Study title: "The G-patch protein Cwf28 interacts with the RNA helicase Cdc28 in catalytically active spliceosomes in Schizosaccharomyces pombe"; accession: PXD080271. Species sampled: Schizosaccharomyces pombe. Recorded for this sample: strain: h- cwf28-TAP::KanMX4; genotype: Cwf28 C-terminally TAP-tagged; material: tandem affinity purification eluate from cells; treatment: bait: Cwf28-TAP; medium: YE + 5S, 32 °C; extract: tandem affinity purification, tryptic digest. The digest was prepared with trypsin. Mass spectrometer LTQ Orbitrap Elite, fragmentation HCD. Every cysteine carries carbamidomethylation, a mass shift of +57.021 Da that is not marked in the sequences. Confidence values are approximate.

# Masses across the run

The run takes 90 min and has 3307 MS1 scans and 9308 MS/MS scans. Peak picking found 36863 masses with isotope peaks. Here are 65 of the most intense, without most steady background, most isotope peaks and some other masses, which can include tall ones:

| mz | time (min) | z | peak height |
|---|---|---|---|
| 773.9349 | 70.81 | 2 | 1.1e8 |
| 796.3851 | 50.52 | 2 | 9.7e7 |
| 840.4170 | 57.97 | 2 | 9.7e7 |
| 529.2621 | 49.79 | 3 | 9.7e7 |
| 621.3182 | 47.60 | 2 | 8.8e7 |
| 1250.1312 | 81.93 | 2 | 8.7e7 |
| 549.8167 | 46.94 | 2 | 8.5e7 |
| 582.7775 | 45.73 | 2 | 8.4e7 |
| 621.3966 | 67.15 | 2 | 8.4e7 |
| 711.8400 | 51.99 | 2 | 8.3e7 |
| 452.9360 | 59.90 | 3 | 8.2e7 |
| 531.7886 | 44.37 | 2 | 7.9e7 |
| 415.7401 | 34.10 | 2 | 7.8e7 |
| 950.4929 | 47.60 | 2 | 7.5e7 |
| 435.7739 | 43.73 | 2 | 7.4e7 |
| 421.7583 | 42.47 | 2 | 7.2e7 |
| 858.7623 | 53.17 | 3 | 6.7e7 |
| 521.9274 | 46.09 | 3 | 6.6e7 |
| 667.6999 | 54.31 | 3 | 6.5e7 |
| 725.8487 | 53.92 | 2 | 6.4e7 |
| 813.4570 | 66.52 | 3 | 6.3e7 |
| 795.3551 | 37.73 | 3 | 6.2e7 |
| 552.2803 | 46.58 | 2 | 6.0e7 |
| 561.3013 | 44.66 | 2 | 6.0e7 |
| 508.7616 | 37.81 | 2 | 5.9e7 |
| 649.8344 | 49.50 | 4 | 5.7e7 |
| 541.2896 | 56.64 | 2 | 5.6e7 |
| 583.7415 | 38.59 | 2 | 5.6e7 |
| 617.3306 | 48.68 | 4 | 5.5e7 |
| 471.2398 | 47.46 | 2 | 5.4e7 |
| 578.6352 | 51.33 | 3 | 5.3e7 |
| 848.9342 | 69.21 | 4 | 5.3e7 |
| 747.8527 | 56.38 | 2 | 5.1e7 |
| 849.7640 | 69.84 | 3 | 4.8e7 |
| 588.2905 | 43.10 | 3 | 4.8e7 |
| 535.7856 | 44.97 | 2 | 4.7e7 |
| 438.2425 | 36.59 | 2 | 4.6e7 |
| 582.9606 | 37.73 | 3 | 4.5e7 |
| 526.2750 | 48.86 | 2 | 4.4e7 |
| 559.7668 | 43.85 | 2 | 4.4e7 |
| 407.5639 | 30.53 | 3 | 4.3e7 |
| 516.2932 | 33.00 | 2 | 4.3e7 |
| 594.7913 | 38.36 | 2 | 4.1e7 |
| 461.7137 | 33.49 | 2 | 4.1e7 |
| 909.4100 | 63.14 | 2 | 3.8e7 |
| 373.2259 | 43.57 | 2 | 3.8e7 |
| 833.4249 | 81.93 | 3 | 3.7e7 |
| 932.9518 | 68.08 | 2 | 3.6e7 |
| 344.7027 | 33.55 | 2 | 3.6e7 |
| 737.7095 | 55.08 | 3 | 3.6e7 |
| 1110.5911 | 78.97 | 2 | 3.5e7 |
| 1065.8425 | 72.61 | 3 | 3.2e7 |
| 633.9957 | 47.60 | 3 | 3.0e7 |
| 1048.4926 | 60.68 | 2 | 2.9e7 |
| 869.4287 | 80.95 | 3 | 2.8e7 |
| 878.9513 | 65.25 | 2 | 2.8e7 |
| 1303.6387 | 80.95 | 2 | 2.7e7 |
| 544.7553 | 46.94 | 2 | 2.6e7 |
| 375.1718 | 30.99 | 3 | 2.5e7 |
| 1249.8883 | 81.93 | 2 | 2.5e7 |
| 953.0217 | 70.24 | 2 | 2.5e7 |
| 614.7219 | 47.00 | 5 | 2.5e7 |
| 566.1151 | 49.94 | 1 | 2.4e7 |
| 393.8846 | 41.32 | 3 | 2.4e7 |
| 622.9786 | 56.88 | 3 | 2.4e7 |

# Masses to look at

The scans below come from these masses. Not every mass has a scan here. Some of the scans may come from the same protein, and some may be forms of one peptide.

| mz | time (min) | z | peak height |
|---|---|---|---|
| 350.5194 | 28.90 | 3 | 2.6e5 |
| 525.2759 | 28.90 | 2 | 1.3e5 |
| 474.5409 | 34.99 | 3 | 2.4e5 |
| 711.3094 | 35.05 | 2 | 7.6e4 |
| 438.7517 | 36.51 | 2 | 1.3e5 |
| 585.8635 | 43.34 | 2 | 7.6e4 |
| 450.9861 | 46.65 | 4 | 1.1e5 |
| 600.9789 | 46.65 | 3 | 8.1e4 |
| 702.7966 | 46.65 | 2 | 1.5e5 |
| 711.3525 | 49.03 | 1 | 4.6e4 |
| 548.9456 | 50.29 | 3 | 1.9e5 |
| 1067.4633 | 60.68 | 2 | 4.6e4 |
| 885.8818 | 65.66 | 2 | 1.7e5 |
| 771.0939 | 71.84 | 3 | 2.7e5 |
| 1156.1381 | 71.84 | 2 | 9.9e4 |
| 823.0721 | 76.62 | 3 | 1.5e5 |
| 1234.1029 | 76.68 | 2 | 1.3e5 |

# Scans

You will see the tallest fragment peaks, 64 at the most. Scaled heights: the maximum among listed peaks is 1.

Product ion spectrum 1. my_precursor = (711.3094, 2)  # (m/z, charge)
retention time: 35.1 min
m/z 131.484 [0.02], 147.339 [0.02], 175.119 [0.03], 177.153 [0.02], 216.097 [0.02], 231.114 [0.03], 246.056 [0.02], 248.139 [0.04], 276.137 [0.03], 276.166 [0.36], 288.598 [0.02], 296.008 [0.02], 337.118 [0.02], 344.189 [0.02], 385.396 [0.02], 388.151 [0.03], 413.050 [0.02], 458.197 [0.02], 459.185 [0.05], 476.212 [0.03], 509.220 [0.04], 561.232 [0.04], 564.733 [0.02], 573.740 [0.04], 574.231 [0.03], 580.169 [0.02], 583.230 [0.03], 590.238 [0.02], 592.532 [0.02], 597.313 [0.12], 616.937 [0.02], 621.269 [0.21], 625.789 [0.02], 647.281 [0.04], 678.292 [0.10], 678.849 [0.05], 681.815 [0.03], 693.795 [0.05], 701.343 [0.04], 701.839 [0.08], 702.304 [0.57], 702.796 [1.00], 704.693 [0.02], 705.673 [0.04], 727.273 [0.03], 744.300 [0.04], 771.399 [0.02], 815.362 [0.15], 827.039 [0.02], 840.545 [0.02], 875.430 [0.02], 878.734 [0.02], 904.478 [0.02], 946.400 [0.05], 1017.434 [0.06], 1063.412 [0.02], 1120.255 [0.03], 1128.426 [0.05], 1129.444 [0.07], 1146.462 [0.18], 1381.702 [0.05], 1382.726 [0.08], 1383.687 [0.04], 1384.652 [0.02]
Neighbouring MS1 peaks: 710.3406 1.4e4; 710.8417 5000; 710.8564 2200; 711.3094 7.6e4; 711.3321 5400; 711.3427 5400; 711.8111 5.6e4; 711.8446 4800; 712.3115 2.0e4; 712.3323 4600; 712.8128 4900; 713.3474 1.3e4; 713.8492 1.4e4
Fragment annotation: 175.119 y1, 276.166 y2, 678.292 y6, 815.362 y7, 946.400 y8, 1017.434 y9, 509.220 y9++, 647.281 y11++, 276.137 b2, 476.212 b4, 744.300 b6, 1146.462 b10, 573.740 b10++, 388.151 b3-NH3, 458.197 b4-H2O, 459.185 b4-NH3, 590.238 b5-NH3, 727.273 b6-NH3, 1128.426 b10-H2O, 1129.444 b10-NH3, 564.733 b10-H2O++, 248.139 a2, 702.304 prec-H2O++, 702.796 prec-NH3++
Likeliest peptide: QFEAMHGTEDTR
Chance of being right: 99%
Lower-ranked matches: n/a

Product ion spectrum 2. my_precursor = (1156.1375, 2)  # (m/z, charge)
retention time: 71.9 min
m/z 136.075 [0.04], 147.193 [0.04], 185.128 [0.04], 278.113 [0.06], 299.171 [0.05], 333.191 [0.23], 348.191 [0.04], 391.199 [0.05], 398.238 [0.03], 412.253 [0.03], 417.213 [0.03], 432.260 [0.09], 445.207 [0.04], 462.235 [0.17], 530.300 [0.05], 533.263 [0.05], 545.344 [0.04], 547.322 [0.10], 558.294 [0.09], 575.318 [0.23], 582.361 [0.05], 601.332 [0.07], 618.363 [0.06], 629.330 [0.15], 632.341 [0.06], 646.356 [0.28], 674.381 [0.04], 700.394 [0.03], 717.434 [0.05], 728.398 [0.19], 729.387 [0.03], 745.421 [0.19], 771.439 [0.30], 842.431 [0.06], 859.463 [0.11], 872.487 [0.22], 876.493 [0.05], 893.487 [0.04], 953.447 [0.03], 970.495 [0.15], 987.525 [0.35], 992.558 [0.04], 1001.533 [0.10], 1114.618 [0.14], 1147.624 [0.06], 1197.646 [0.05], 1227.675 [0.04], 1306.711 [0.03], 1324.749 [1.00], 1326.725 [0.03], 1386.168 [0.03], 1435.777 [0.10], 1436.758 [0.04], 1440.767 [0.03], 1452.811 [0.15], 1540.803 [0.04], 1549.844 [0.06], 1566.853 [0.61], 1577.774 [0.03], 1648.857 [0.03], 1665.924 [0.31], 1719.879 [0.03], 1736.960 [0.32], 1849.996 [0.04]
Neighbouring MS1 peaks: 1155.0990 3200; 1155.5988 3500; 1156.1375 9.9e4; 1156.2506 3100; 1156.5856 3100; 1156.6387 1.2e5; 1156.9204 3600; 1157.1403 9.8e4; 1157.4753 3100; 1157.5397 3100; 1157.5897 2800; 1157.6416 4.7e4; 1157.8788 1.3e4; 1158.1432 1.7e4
Fragment annotation: 333.191 y2, 432.260 y3, 545.344 y4, 674.381 y5, 771.439 y6, 872.487 y7, 1001.533 y8, 1114.618 y9, 1324.749 y11, 1452.811 y12, 1566.853 y13, 1665.924 y14, 1736.960 y15, 185.128 b2, 348.191 b3, 462.235 b4, 575.318 b5, 646.356 b6, 745.421 b7, 859.463 b8, 987.525 b9, 1435.777 y12-NH3, 445.207 b4-NH3, 558.294 b5-NH3, 629.330 b6-NH3, 728.398 b7-NH3, 970.495 b9-NH3, 547.322 a5, 618.363 a6, 717.434 a7, 1147.624 prec-NH3++, 278.113 internal YN, 299.171 internal NLA, 391.199 internal LYN, 398.238 internal NLAV, 136.075 Y immonium
Likeliest peptide: ALYNLAVNQPILETPELVWK
Chance of being right: 99%
Lower-ranked matches: n/a

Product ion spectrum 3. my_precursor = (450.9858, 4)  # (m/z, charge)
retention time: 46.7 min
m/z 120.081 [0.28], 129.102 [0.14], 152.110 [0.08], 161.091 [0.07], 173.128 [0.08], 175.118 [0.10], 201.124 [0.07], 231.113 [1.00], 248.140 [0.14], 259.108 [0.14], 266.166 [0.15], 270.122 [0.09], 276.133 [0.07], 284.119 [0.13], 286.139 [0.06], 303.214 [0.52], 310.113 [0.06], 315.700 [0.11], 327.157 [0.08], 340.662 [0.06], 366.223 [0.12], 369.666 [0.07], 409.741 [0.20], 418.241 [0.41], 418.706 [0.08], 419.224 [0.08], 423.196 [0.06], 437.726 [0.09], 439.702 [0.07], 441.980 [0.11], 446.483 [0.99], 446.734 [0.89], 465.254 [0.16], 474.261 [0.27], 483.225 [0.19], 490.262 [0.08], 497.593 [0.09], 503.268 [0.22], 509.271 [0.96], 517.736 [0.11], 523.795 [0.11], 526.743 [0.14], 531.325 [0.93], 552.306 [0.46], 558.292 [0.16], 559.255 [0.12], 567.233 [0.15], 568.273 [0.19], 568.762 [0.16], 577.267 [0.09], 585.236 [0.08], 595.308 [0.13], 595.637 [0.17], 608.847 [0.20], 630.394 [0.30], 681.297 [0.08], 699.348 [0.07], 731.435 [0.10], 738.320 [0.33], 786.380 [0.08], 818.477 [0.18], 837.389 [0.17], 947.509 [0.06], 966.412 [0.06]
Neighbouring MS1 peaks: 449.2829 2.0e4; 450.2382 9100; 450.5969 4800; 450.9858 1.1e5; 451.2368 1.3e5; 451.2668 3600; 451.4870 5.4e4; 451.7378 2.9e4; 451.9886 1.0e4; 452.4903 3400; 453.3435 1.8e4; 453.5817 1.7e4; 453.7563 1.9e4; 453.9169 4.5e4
Fragment annotation: 175.118 y1, 303.214 y2, 152.110 y2++, 418.241 y3, 531.325 y4, 266.166 y4++, 630.394 y5, 315.700 y5++, 731.435 y6, 366.223 y6++, 818.477 y7, 409.741 y7++, 947.509 y8, 474.261 y8++, 523.795 y9++, 552.306 y10++, 608.847 y11++, 490.262 y13+++, 509.271 y14+++, 558.292 y15+++, 276.133 b2, 585.236 b5, 465.254 y8-H2O++, 259.108 b2-NH3, 567.233 b5-H2O, 284.119 b5-H2O++, 681.297 b6-NH3, 340.662 b6-H2O++, 738.320 b7-NH3, 369.666 b7-NH3++, 837.389 b8-NH3, 418.706 b8-H2O++, 483.225 b9-H2O++, 526.743 b10-H2O++, 577.267 b11-H2O++, 248.140 a2, 446.483 prec-H2O++++, 446.734 prec-NH3++++, 173.128 internal TV-CO, 201.124 internal TV, 286.139 internal GVE, 310.113 internal GDH, 423.196 internal GDHL, 120.081 F immonium
Likeliest peptide: QFGDHLGVESTVLDKR
Chance of being right: 99%
Lower-ranked matches: n/a

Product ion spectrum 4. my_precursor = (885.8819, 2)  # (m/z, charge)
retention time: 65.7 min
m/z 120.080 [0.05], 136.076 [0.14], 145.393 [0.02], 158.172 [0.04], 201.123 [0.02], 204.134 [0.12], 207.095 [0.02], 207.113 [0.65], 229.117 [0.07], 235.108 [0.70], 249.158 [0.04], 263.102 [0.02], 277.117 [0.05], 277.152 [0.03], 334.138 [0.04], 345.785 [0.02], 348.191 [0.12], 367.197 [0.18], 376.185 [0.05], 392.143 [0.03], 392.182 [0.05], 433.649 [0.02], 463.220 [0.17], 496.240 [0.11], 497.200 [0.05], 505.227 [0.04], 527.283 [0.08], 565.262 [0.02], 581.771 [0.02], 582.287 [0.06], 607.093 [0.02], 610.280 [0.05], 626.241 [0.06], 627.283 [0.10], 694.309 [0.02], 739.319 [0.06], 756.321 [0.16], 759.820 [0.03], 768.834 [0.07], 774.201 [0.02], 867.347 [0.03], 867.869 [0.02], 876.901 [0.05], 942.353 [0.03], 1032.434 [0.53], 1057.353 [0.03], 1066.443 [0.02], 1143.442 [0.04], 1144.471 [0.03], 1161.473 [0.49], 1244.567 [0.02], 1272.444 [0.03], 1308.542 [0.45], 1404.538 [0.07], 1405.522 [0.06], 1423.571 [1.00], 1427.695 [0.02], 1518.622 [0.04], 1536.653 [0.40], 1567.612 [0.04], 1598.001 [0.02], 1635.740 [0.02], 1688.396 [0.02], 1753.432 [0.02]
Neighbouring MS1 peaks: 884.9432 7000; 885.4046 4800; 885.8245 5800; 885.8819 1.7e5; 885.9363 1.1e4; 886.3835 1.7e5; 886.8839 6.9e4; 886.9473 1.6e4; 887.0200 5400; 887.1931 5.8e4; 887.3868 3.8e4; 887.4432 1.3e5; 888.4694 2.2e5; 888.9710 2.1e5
Fragment annotation: 204.134 y2, 367.197 y3, 496.240 y4, 627.283 y5, 756.321 y6, 1032.434 y8, 1161.473 y9, 1308.542 y10, 1423.571 y11, 1536.653 y12, 768.834 y12++, 235.108 b2, 348.191 b3, 463.220 b4, 610.280 b5, 739.319 b6, 1144.471 b9, 1567.612 b12, 867.347 y7-H2O, 1518.622 y12-H2O, 759.820 y12-H2O++, 207.113 a2, 582.287 a5, 201.123 internal ID-CO, 229.117 internal ID, 249.158 internal YI-CO, 263.102 internal DF, 277.117 internal FE, 277.152 internal YI, 376.185 internal IDF, 392.143 internal DFE, 392.182 internal YID, 505.227 internal IDFE, 120.080 F immonium, 136.076 Y immonium
Likeliest peptide: AYIDFEFEEMEYGK
Chance of being right: 99%
Lower-ranked matches: n/a

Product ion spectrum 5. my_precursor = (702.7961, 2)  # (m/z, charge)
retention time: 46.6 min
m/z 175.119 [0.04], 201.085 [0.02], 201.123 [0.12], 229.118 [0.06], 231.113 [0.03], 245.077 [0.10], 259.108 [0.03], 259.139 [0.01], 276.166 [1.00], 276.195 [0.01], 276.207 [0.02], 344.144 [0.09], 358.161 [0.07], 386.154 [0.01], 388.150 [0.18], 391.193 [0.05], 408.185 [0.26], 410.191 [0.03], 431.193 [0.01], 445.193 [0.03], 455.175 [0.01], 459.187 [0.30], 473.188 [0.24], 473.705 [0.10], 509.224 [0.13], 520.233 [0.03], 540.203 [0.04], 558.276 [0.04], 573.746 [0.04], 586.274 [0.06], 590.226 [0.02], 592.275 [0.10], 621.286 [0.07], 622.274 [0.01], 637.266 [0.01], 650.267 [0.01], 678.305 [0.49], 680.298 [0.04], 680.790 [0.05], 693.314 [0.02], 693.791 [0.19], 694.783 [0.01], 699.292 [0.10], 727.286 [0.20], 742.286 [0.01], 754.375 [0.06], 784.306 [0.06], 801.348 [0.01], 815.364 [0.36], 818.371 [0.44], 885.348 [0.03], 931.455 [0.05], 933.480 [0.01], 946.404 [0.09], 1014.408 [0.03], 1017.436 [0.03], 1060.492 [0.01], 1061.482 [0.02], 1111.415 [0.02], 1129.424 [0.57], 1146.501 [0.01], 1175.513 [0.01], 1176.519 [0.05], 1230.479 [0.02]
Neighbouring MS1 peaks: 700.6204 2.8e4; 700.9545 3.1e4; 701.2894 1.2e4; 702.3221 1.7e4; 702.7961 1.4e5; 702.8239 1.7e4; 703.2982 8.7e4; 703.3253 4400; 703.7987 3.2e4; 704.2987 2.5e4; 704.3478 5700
Relative to scan 1, the neutral mass is about 17.03 Da lighter. The peaks in common include that scan's y1, y2, y6, y7, y8, y9 and y9++. Moved by the same mass: scan 1's b2 to 259.108, b4 to 459.187, b6 to 727.286, b10 to 1129.424.
Fragment annotation: 175.119 y1, 276.166 y2, 391.193 y3, 520.233 y4, 621.286 y5, 678.305 y6, 815.364 y7, 408.185 y7++, 946.404 y8, 473.705 y8++, 1017.436 y9, 509.224 y9++, 573.746 y10++, 259.108 b2, 388.150 b3, 459.187 b4, 590.226 b5, 727.286 b6, 784.306 b7, 885.348 b8, 1129.424 b10, 1230.479 b11, 259.139 y2-NH3, 1111.415 b10-H2O, 231.113 a2, 431.193 a4, 699.292 a6, 693.791 prec-H2O++, 201.085 internal EA, 245.077 internal ED
Likeliest peptide: [Gln->pyro-Glu]-QFEAMHGTEDTR
Chance of being right: 99%
Lower-ranked matches: n/a
Likely also present: DIDELPEPSNM[Oxidation]K (2+, m/z 702.32): 229.118 b2, 344.144 b3, 473.188 b4, 586.274 b5, 592.275 y5, 818.371 y7, 931.455 y8, 1060.492 y9

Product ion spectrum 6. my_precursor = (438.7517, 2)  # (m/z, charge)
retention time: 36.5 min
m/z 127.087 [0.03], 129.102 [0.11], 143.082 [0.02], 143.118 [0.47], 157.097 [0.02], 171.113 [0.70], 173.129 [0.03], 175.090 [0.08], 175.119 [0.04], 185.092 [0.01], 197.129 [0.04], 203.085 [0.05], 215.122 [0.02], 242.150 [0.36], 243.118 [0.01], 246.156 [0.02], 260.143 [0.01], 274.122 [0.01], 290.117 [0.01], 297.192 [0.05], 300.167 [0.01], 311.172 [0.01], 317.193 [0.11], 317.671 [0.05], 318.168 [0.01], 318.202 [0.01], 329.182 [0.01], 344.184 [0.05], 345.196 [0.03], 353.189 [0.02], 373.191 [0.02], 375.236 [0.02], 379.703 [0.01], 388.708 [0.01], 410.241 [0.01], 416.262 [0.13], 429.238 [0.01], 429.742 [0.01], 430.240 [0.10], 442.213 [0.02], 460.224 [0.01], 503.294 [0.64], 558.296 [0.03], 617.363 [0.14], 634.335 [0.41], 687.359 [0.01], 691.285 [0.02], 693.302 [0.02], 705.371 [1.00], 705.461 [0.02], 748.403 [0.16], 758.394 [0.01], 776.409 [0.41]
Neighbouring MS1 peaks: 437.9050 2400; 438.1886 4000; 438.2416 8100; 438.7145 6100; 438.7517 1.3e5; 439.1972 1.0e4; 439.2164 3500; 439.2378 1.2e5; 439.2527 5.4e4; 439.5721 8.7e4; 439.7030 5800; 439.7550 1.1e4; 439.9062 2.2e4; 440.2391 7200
Fragment annotation: 175.119 y1, 375.236 y3, 617.363 y5, 748.403 y6, 260.143 b2, 243.118 b2-NH3, 430.240 prec-NH3++
Likeliest peptide: KMLELSR
Chance of being right: 90%
Lower-ranked matches: n/a
Likely also present: VAAMSVAAR (2+, m/z 438.24): 171.113 b2, 242.150 b3, 246.156 y2, 317.193 y3, 373.191 b4, 416.262 y4, 460.224 b5, 503.294 y5, 634.335 y6, 705.371 y7, 776.409 y8

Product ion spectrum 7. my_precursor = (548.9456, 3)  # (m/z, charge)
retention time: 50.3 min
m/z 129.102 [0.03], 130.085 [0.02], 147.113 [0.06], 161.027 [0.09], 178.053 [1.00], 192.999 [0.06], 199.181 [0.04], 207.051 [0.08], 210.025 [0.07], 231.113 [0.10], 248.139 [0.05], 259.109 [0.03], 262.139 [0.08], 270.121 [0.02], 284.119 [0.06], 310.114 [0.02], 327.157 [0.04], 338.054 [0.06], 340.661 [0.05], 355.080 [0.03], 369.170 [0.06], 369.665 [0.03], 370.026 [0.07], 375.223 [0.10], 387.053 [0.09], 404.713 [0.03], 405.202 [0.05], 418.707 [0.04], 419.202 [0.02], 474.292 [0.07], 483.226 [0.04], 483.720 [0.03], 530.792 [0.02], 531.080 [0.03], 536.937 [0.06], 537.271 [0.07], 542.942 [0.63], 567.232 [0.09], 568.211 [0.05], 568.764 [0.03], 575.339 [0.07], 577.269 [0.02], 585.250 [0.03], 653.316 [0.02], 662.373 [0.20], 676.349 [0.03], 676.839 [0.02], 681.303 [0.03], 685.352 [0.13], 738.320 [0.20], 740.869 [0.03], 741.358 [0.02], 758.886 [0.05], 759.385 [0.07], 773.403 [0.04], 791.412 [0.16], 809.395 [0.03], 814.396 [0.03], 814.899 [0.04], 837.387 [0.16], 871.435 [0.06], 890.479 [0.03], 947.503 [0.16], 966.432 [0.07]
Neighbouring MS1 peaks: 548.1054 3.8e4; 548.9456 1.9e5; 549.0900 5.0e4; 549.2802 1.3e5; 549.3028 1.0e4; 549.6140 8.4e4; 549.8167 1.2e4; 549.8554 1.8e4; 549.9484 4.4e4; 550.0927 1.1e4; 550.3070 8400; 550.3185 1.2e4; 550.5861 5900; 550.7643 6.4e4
Relative to scan 3, this peptide measures about 156.10 Da lighter. Moved by the same mass: that scan's y2 to 147.113 (y1 here), y3 to 262.139 (y2 here), y4 to 375.223 (y3 here), y5 to 474.292 (y4 here), y6 to 575.339 (y5 here).
Fragment annotation: 147.113 y1, 262.139 y2, 375.223 y3, 474.292 y4, 575.339 y5, 662.373 y6, 791.412 y7, 890.479 y8, 947.503 y9, 530.792 y10++, 685.352 y13++, 758.886 y14++, 129.102 y1-H2O, 130.085 y1-NH3, 773.403 y7-H2O, 676.349 y13-H2O++, 676.839 y13-NH3++, 259.109 b2-NH3, 567.232 b5-H2O, 568.211 b5-NH3, 284.119 b5-H2O++, 681.303 b6-NH3, 340.661 b6-H2O++, 738.320 b7-NH3, 369.170 b7-H2O++, 369.665 b7-NH3++, 837.387 b8-NH3, 418.707 b8-H2O++, 419.202 b8-NH3++, 966.432 b9-NH3, 483.226 b9-H2O++, 483.720 b9-NH3++, 577.269 b11-H2O++, 248.139 a2, 542.942 prec-H2O+++, 310.114 internal GDH, 759.385 y14++ 13C
Likeliest peptide: QFGDHLGVESTVLDK
Chance of being right: 99%
Lower-ranked matches: n/a

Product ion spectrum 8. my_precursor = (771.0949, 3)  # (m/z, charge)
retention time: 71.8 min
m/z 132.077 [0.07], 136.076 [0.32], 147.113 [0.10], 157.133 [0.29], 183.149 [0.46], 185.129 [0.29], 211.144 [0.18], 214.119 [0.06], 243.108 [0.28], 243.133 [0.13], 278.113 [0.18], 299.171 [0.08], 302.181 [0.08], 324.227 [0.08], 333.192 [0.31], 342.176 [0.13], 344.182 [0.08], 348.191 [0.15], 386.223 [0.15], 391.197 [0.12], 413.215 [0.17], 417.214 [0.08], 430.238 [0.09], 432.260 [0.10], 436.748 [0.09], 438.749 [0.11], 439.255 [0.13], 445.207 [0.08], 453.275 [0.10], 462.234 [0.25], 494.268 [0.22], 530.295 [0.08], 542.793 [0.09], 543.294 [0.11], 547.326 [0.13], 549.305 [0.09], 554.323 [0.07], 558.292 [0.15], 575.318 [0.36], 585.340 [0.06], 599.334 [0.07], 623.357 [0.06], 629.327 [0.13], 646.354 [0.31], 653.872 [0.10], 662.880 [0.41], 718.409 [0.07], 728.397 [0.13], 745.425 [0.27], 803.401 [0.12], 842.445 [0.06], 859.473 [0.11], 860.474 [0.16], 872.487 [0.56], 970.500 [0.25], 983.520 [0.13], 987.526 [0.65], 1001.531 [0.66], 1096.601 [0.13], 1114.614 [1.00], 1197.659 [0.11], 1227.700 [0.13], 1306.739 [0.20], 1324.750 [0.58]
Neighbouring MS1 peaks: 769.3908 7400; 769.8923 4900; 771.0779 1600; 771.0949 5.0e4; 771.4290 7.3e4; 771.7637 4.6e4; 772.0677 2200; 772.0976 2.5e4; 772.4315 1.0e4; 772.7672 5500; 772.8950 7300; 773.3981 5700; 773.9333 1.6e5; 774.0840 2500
Same neutral mass as scan 2, at another charge and at about the same time. Recurring here: that scan's b8, b9, y2, y3, y7, y8, y9 and y11.
Fragment annotation: 147.113 y1, 333.192 y2, 432.260 y3, 386.223 y6++, 872.487 y7, 436.748 y7++, 1001.531 y8, 1114.614 y9, 1227.700 y10, 1324.750 y11, 662.880 y11++, 185.129 b2, 348.191 b3, 462.234 b4, 575.318 b5, 646.354 b6, 745.425 b7, 859.473 b8, 987.526 b9, 1197.659 b11, 983.520 y8-H2O, 1096.601 y9-H2O, 1306.739 y11-H2O, 653.872 y11-H2O++, 860.474 y15-NH3++, 445.207 b4-NH3, 558.292 b5-NH3, 629.327 b6-NH3, 728.397 b7-NH3, 842.445 b8-NH3, 970.500 b9-NH3, 157.133 a2, 547.326 a5, 183.149 internal PI-CO, 211.144 internal PI, 214.119 internal VN, 243.108 internal NQ, 243.133 internal LE, 278.113 internal YN, 299.171 internal NLA, 324.227 internal PIL, 342.176 internal VNQ, 344.182 internal LET, 391.197 internal LYN, 413.215 internal AVNQ, 439.255 internal PELV, 136.076 Y immonium
Likeliest peptide: ALYNLAVNQPILETPELVWK
Chance of being right: 99%
Lower-ranked matches: n/a

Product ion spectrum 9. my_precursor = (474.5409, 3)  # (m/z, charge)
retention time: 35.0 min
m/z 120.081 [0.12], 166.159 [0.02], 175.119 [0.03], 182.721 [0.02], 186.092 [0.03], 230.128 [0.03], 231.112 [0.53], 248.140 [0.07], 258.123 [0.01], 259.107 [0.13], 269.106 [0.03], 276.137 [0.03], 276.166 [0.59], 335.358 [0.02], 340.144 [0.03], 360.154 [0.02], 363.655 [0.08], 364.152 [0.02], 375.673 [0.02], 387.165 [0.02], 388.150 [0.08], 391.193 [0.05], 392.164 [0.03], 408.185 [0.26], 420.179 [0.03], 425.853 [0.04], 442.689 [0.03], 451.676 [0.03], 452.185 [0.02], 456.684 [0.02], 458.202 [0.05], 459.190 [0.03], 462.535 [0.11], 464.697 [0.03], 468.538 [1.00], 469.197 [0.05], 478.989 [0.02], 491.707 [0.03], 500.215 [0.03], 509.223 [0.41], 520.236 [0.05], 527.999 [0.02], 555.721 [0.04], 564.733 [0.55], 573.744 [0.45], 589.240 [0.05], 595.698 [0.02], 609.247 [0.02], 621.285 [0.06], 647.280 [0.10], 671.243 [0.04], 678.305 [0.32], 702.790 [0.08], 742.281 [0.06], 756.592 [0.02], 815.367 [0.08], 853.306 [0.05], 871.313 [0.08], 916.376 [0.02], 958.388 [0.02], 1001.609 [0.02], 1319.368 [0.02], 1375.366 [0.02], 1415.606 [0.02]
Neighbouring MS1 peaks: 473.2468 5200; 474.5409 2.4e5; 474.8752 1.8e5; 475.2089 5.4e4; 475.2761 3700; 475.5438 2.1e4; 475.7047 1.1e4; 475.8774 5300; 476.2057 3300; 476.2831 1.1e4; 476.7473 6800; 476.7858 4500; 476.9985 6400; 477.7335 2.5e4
The same neutral mass as scan 1, in a different charge state and at about the same time. The peaks in common include scan 1's b2, y1, y2, y6, y7, y9++ and y11++.
Fragment annotation: 175.119 y1, 276.166 y2, 391.193 y3, 520.236 y4, 621.285 y5, 678.305 y6, 815.367 y7, 408.185 y7++, 509.223 y9++, 573.744 y10++, 647.280 y11++, 276.137 b2, 464.697 y8-H2O++, 500.215 y9-H2O++, 258.123 b2-H2O, 259.107 b2-NH3, 387.165 b3-H2O, 388.150 b3-NH3, 458.202 b4-H2O, 459.190 b4-NH3, 589.240 b5-H2O, 363.655 b6-H2O++, 392.164 b7-H2O++, 442.689 b8-H2O++, 248.140 a2, 468.538 prec-H2O+++, 269.106 internal MH, 340.144 internal AMH, 120.081 F immonium
Likeliest peptide: QFEAMHGTEDTR
Chance of being right: 99%
Lower-ranked matches: n/a

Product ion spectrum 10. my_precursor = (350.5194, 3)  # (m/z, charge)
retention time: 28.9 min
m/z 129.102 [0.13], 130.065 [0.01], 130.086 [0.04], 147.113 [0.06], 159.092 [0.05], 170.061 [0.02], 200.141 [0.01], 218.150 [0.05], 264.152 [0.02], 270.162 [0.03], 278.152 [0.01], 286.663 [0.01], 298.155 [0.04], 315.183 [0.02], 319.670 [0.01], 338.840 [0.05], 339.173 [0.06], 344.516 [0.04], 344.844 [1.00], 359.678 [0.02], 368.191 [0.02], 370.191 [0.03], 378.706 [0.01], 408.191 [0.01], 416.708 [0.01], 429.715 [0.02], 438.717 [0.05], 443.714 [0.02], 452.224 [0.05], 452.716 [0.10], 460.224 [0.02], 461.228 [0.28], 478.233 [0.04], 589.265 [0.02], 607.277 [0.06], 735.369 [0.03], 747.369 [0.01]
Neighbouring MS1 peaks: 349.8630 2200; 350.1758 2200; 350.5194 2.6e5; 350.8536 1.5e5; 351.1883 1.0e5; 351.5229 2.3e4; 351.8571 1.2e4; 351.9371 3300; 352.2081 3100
Fragment annotation: 147.113 y1, 218.150 y2, 478.233 y4, 607.277 y5, 735.369 y6, 368.191 y6++, 461.228 y7++, 315.183 b2, 286.663 b4++, 416.708 b6++, 452.224 b7++, 129.102 y1-H2O, 130.086 y1-NH3, 200.141 y2-H2O, 460.224 y4-H2O, 589.265 y5-H2O, 359.678 y6-NH3++, 452.716 y7-NH3++, 298.155 b2-NH3, 278.152 b4-NH3++, 408.191 b6-NH3++, 443.714 b7-NH3++, 344.516 prec-H2O+++, 344.844 prec-NH3+++, 159.092 W immonium
Likeliest peptide: KWKEEMAK
Chance of being right: 99%
Lower-ranked matches: n/a

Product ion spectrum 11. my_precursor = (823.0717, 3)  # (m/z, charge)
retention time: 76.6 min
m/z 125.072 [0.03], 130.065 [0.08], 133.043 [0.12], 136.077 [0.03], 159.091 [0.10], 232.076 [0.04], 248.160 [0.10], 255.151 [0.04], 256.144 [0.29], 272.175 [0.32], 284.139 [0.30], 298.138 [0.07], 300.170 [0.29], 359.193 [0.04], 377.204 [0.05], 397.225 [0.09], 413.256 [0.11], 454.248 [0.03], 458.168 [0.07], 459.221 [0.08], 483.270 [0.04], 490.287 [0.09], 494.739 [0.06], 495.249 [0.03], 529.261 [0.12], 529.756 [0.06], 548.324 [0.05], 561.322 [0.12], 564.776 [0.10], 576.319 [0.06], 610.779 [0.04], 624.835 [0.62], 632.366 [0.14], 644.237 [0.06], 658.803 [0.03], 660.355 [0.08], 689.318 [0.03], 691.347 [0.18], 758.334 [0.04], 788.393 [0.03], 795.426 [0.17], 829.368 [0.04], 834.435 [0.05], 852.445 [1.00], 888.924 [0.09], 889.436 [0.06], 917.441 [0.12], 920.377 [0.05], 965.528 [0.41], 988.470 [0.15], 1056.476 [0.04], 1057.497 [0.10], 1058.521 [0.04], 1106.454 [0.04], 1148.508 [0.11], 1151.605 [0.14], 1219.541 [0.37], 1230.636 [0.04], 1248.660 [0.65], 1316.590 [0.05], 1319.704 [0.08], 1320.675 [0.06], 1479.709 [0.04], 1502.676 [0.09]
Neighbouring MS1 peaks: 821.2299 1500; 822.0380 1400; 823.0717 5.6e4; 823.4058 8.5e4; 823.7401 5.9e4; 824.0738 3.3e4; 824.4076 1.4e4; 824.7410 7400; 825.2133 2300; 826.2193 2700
Fragment annotation: 248.160 y2, 377.204 y3, 490.287 y4, 561.322 y5, 632.366 y6, 795.426 y7, 852.445 y8, 965.528 y9, 483.270 y9++, 1151.605 y10, 1248.660 y11, 624.835 y11++, 1319.704 y12, 660.355 y12++, 1479.709 y13, 888.924 y16++, 300.170 b2, 413.256 b3, 576.319 b4, 691.347 b5, 788.393 b6, 917.441 b7, 988.470 b8, 1148.508 b9, 1219.541 b10, 1316.590 b11, 1502.676 b12, 359.193 y3-H2O, 834.435 y8-H2O, 1230.636 y11-H2O, 272.175 a2, 548.324 a4, 232.076 internal AC, 256.144 internal PW-CO, 284.139 internal PW, 298.138 internal PEA, 397.225 internal PWL, 454.248 internal PWLG, 458.168 internal PEAC, 133.043 C(cam) immonium, 136.077 Y immonium, 159.091 W immonium
Likeliest peptide: WILYDPEACAPWLGYAALETK
Chance of being right: 99%
Lower-ranked matches: n/a

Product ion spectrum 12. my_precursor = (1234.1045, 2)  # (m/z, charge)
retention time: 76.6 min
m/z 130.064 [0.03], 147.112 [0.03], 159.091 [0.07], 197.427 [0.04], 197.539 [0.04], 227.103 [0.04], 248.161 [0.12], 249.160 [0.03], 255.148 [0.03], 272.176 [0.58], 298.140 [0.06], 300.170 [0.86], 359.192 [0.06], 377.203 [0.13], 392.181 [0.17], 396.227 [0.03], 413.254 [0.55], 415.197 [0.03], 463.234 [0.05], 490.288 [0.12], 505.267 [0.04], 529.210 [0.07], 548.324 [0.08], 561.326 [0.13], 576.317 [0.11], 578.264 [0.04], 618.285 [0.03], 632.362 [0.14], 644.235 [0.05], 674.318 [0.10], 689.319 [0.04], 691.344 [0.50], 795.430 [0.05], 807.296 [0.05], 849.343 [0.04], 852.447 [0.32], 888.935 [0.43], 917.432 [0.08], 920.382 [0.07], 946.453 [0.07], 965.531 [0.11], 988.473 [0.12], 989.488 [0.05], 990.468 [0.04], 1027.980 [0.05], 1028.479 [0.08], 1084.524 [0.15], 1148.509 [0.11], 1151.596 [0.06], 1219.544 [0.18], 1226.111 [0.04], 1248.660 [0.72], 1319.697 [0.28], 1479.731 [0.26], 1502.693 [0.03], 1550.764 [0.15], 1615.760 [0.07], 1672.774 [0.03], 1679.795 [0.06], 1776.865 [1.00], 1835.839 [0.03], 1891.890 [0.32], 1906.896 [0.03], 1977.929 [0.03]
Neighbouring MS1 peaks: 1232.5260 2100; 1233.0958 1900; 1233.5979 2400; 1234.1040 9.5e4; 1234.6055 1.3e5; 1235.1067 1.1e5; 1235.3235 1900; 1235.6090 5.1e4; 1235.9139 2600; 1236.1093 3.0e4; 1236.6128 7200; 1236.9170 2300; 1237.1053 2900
Same neutral mass as scan 11, at another charge and at about the same time. The peaks in common include scan 11's y6, y7, y8, y9, y11, y12, y13 and y16++.
Fragment annotation: 147.112 y1, 248.161 y2, 377.203 y3, 490.288 y4, 561.326 y5, 632.362 y6, 795.430 y7, 852.447 y8, 965.531 y9, 1248.660 y11, 1319.697 y12, 1479.731 y13, 1550.764 y14, 1679.795 y15, 1776.865 y16, 888.935 y16++, 1891.890 y17, 946.453 y17++, 1027.980 y18++, 1084.524 y19++, 300.170 b2, 413.254 b3, 576.317 b4, 691.344 b5, 917.432 b7, 988.473 b8, 1148.509 b9, 1219.544 b10, 1615.760 b13, 1672.774 b14, 1835.839 b15, 1906.896 b16, 1977.929 b17, 359.192 y3-H2O, 272.176 a2, 548.324 a4, 227.103 internal PE, 298.140 internal PEA, 392.181 internal LYD, 505.267 internal ILYD, 529.210 internal PEACA, 159.091 W immonium, 1028.479 y18++ 13C
Likeliest peptide: WILYDPEACAPWLGYAALETK
Chance of being right: 99%
Lower-ranked matches: n/a

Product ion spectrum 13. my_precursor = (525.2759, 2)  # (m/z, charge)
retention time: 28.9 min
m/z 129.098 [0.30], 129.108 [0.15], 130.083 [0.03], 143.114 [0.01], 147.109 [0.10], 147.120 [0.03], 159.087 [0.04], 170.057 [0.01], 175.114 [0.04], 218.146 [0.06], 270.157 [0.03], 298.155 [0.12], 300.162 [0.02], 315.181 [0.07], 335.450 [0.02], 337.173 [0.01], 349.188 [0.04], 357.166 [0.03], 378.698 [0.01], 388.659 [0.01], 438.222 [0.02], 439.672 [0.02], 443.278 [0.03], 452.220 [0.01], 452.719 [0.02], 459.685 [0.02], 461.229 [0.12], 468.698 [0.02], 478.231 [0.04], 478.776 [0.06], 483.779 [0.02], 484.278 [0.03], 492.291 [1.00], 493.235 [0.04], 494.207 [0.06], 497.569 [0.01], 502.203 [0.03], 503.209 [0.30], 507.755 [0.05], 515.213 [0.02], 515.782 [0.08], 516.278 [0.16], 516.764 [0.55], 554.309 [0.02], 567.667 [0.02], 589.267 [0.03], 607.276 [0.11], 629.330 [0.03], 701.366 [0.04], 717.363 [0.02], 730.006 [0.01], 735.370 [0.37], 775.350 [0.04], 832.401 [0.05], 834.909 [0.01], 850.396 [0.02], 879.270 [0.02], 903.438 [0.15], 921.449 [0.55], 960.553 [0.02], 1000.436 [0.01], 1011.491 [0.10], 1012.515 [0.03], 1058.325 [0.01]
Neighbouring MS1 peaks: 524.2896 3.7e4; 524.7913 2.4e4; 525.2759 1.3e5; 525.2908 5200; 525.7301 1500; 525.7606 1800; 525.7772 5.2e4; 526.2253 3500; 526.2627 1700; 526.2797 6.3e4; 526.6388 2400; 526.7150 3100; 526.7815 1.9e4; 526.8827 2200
Same neutral mass as scan 10, at another charge and at about the same time. The peaks in common include that scan's b2, b7++, y4, y5, y6 and y7++.
Fragment annotation: 349.188 y3, 478.231 y4, 607.276 y5, 735.370 y6, 921.449 y7, 461.229 y7++, 315.181 b2, 443.278 b3, 701.366 b5, 832.401 b6, 903.438 b7, 452.220 b7++, 589.267 y5-H2O, 717.363 y6-H2O, 452.719 y7-NH3++, 298.155 b2-NH3, 554.309 b4-H2O, 516.764 prec-NH3++
Likeliest peptide: KWKEEMAK
Chance of being right: 99%
Lower-ranked matches: n/a

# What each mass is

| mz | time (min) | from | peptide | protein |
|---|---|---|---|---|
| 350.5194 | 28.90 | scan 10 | KWKEEMAK | cwf4 |
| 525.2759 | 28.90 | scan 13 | KWKEEMAK | cwf4 |
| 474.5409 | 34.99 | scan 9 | QFEAMHGTEDTR | cwf4 |
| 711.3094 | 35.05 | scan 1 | QFEAMHGTEDTR | cwf4 |
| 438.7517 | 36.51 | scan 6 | KMLELSR | cwf4 |
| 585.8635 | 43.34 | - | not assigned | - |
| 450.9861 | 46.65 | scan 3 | QFGDHLGVESTVLDKR | cwf4 |
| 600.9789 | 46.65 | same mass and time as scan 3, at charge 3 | QFGDHLGVESTVLDKR | cwf4 |
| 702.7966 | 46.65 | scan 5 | [Gln->pyro-Glu]-QFEAMHGTEDTR | cwf4 |
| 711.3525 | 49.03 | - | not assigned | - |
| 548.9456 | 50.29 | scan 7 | QFGDHLGVESTVLDK | cwf4 |
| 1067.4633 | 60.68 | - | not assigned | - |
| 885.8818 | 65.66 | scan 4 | AYIDFEFEEMEYGK | cwf4 |
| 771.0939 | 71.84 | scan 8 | ALYNLAVNQPILETPELVWK | cwf4 |
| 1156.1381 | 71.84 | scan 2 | ALYNLAVNQPILETPELVWK | cwf4 |
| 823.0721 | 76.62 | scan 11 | WILYDPEACAPWLGYAALETK | cwf4 |
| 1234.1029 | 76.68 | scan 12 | WILYDPEACAPWLGYAALETK | cwf4 |

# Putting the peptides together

- Scans 1, 2, 3, 4, 5, 6, 7, 8, 9, 10, 11, 12 and 13: 8 peptides of Pre-mRNA-splicing factor cwf4 (cwf4, P87312). These scans cover residues 289-304, 460-480, 489-522, 601-612 and 655-669 of its 674 residues.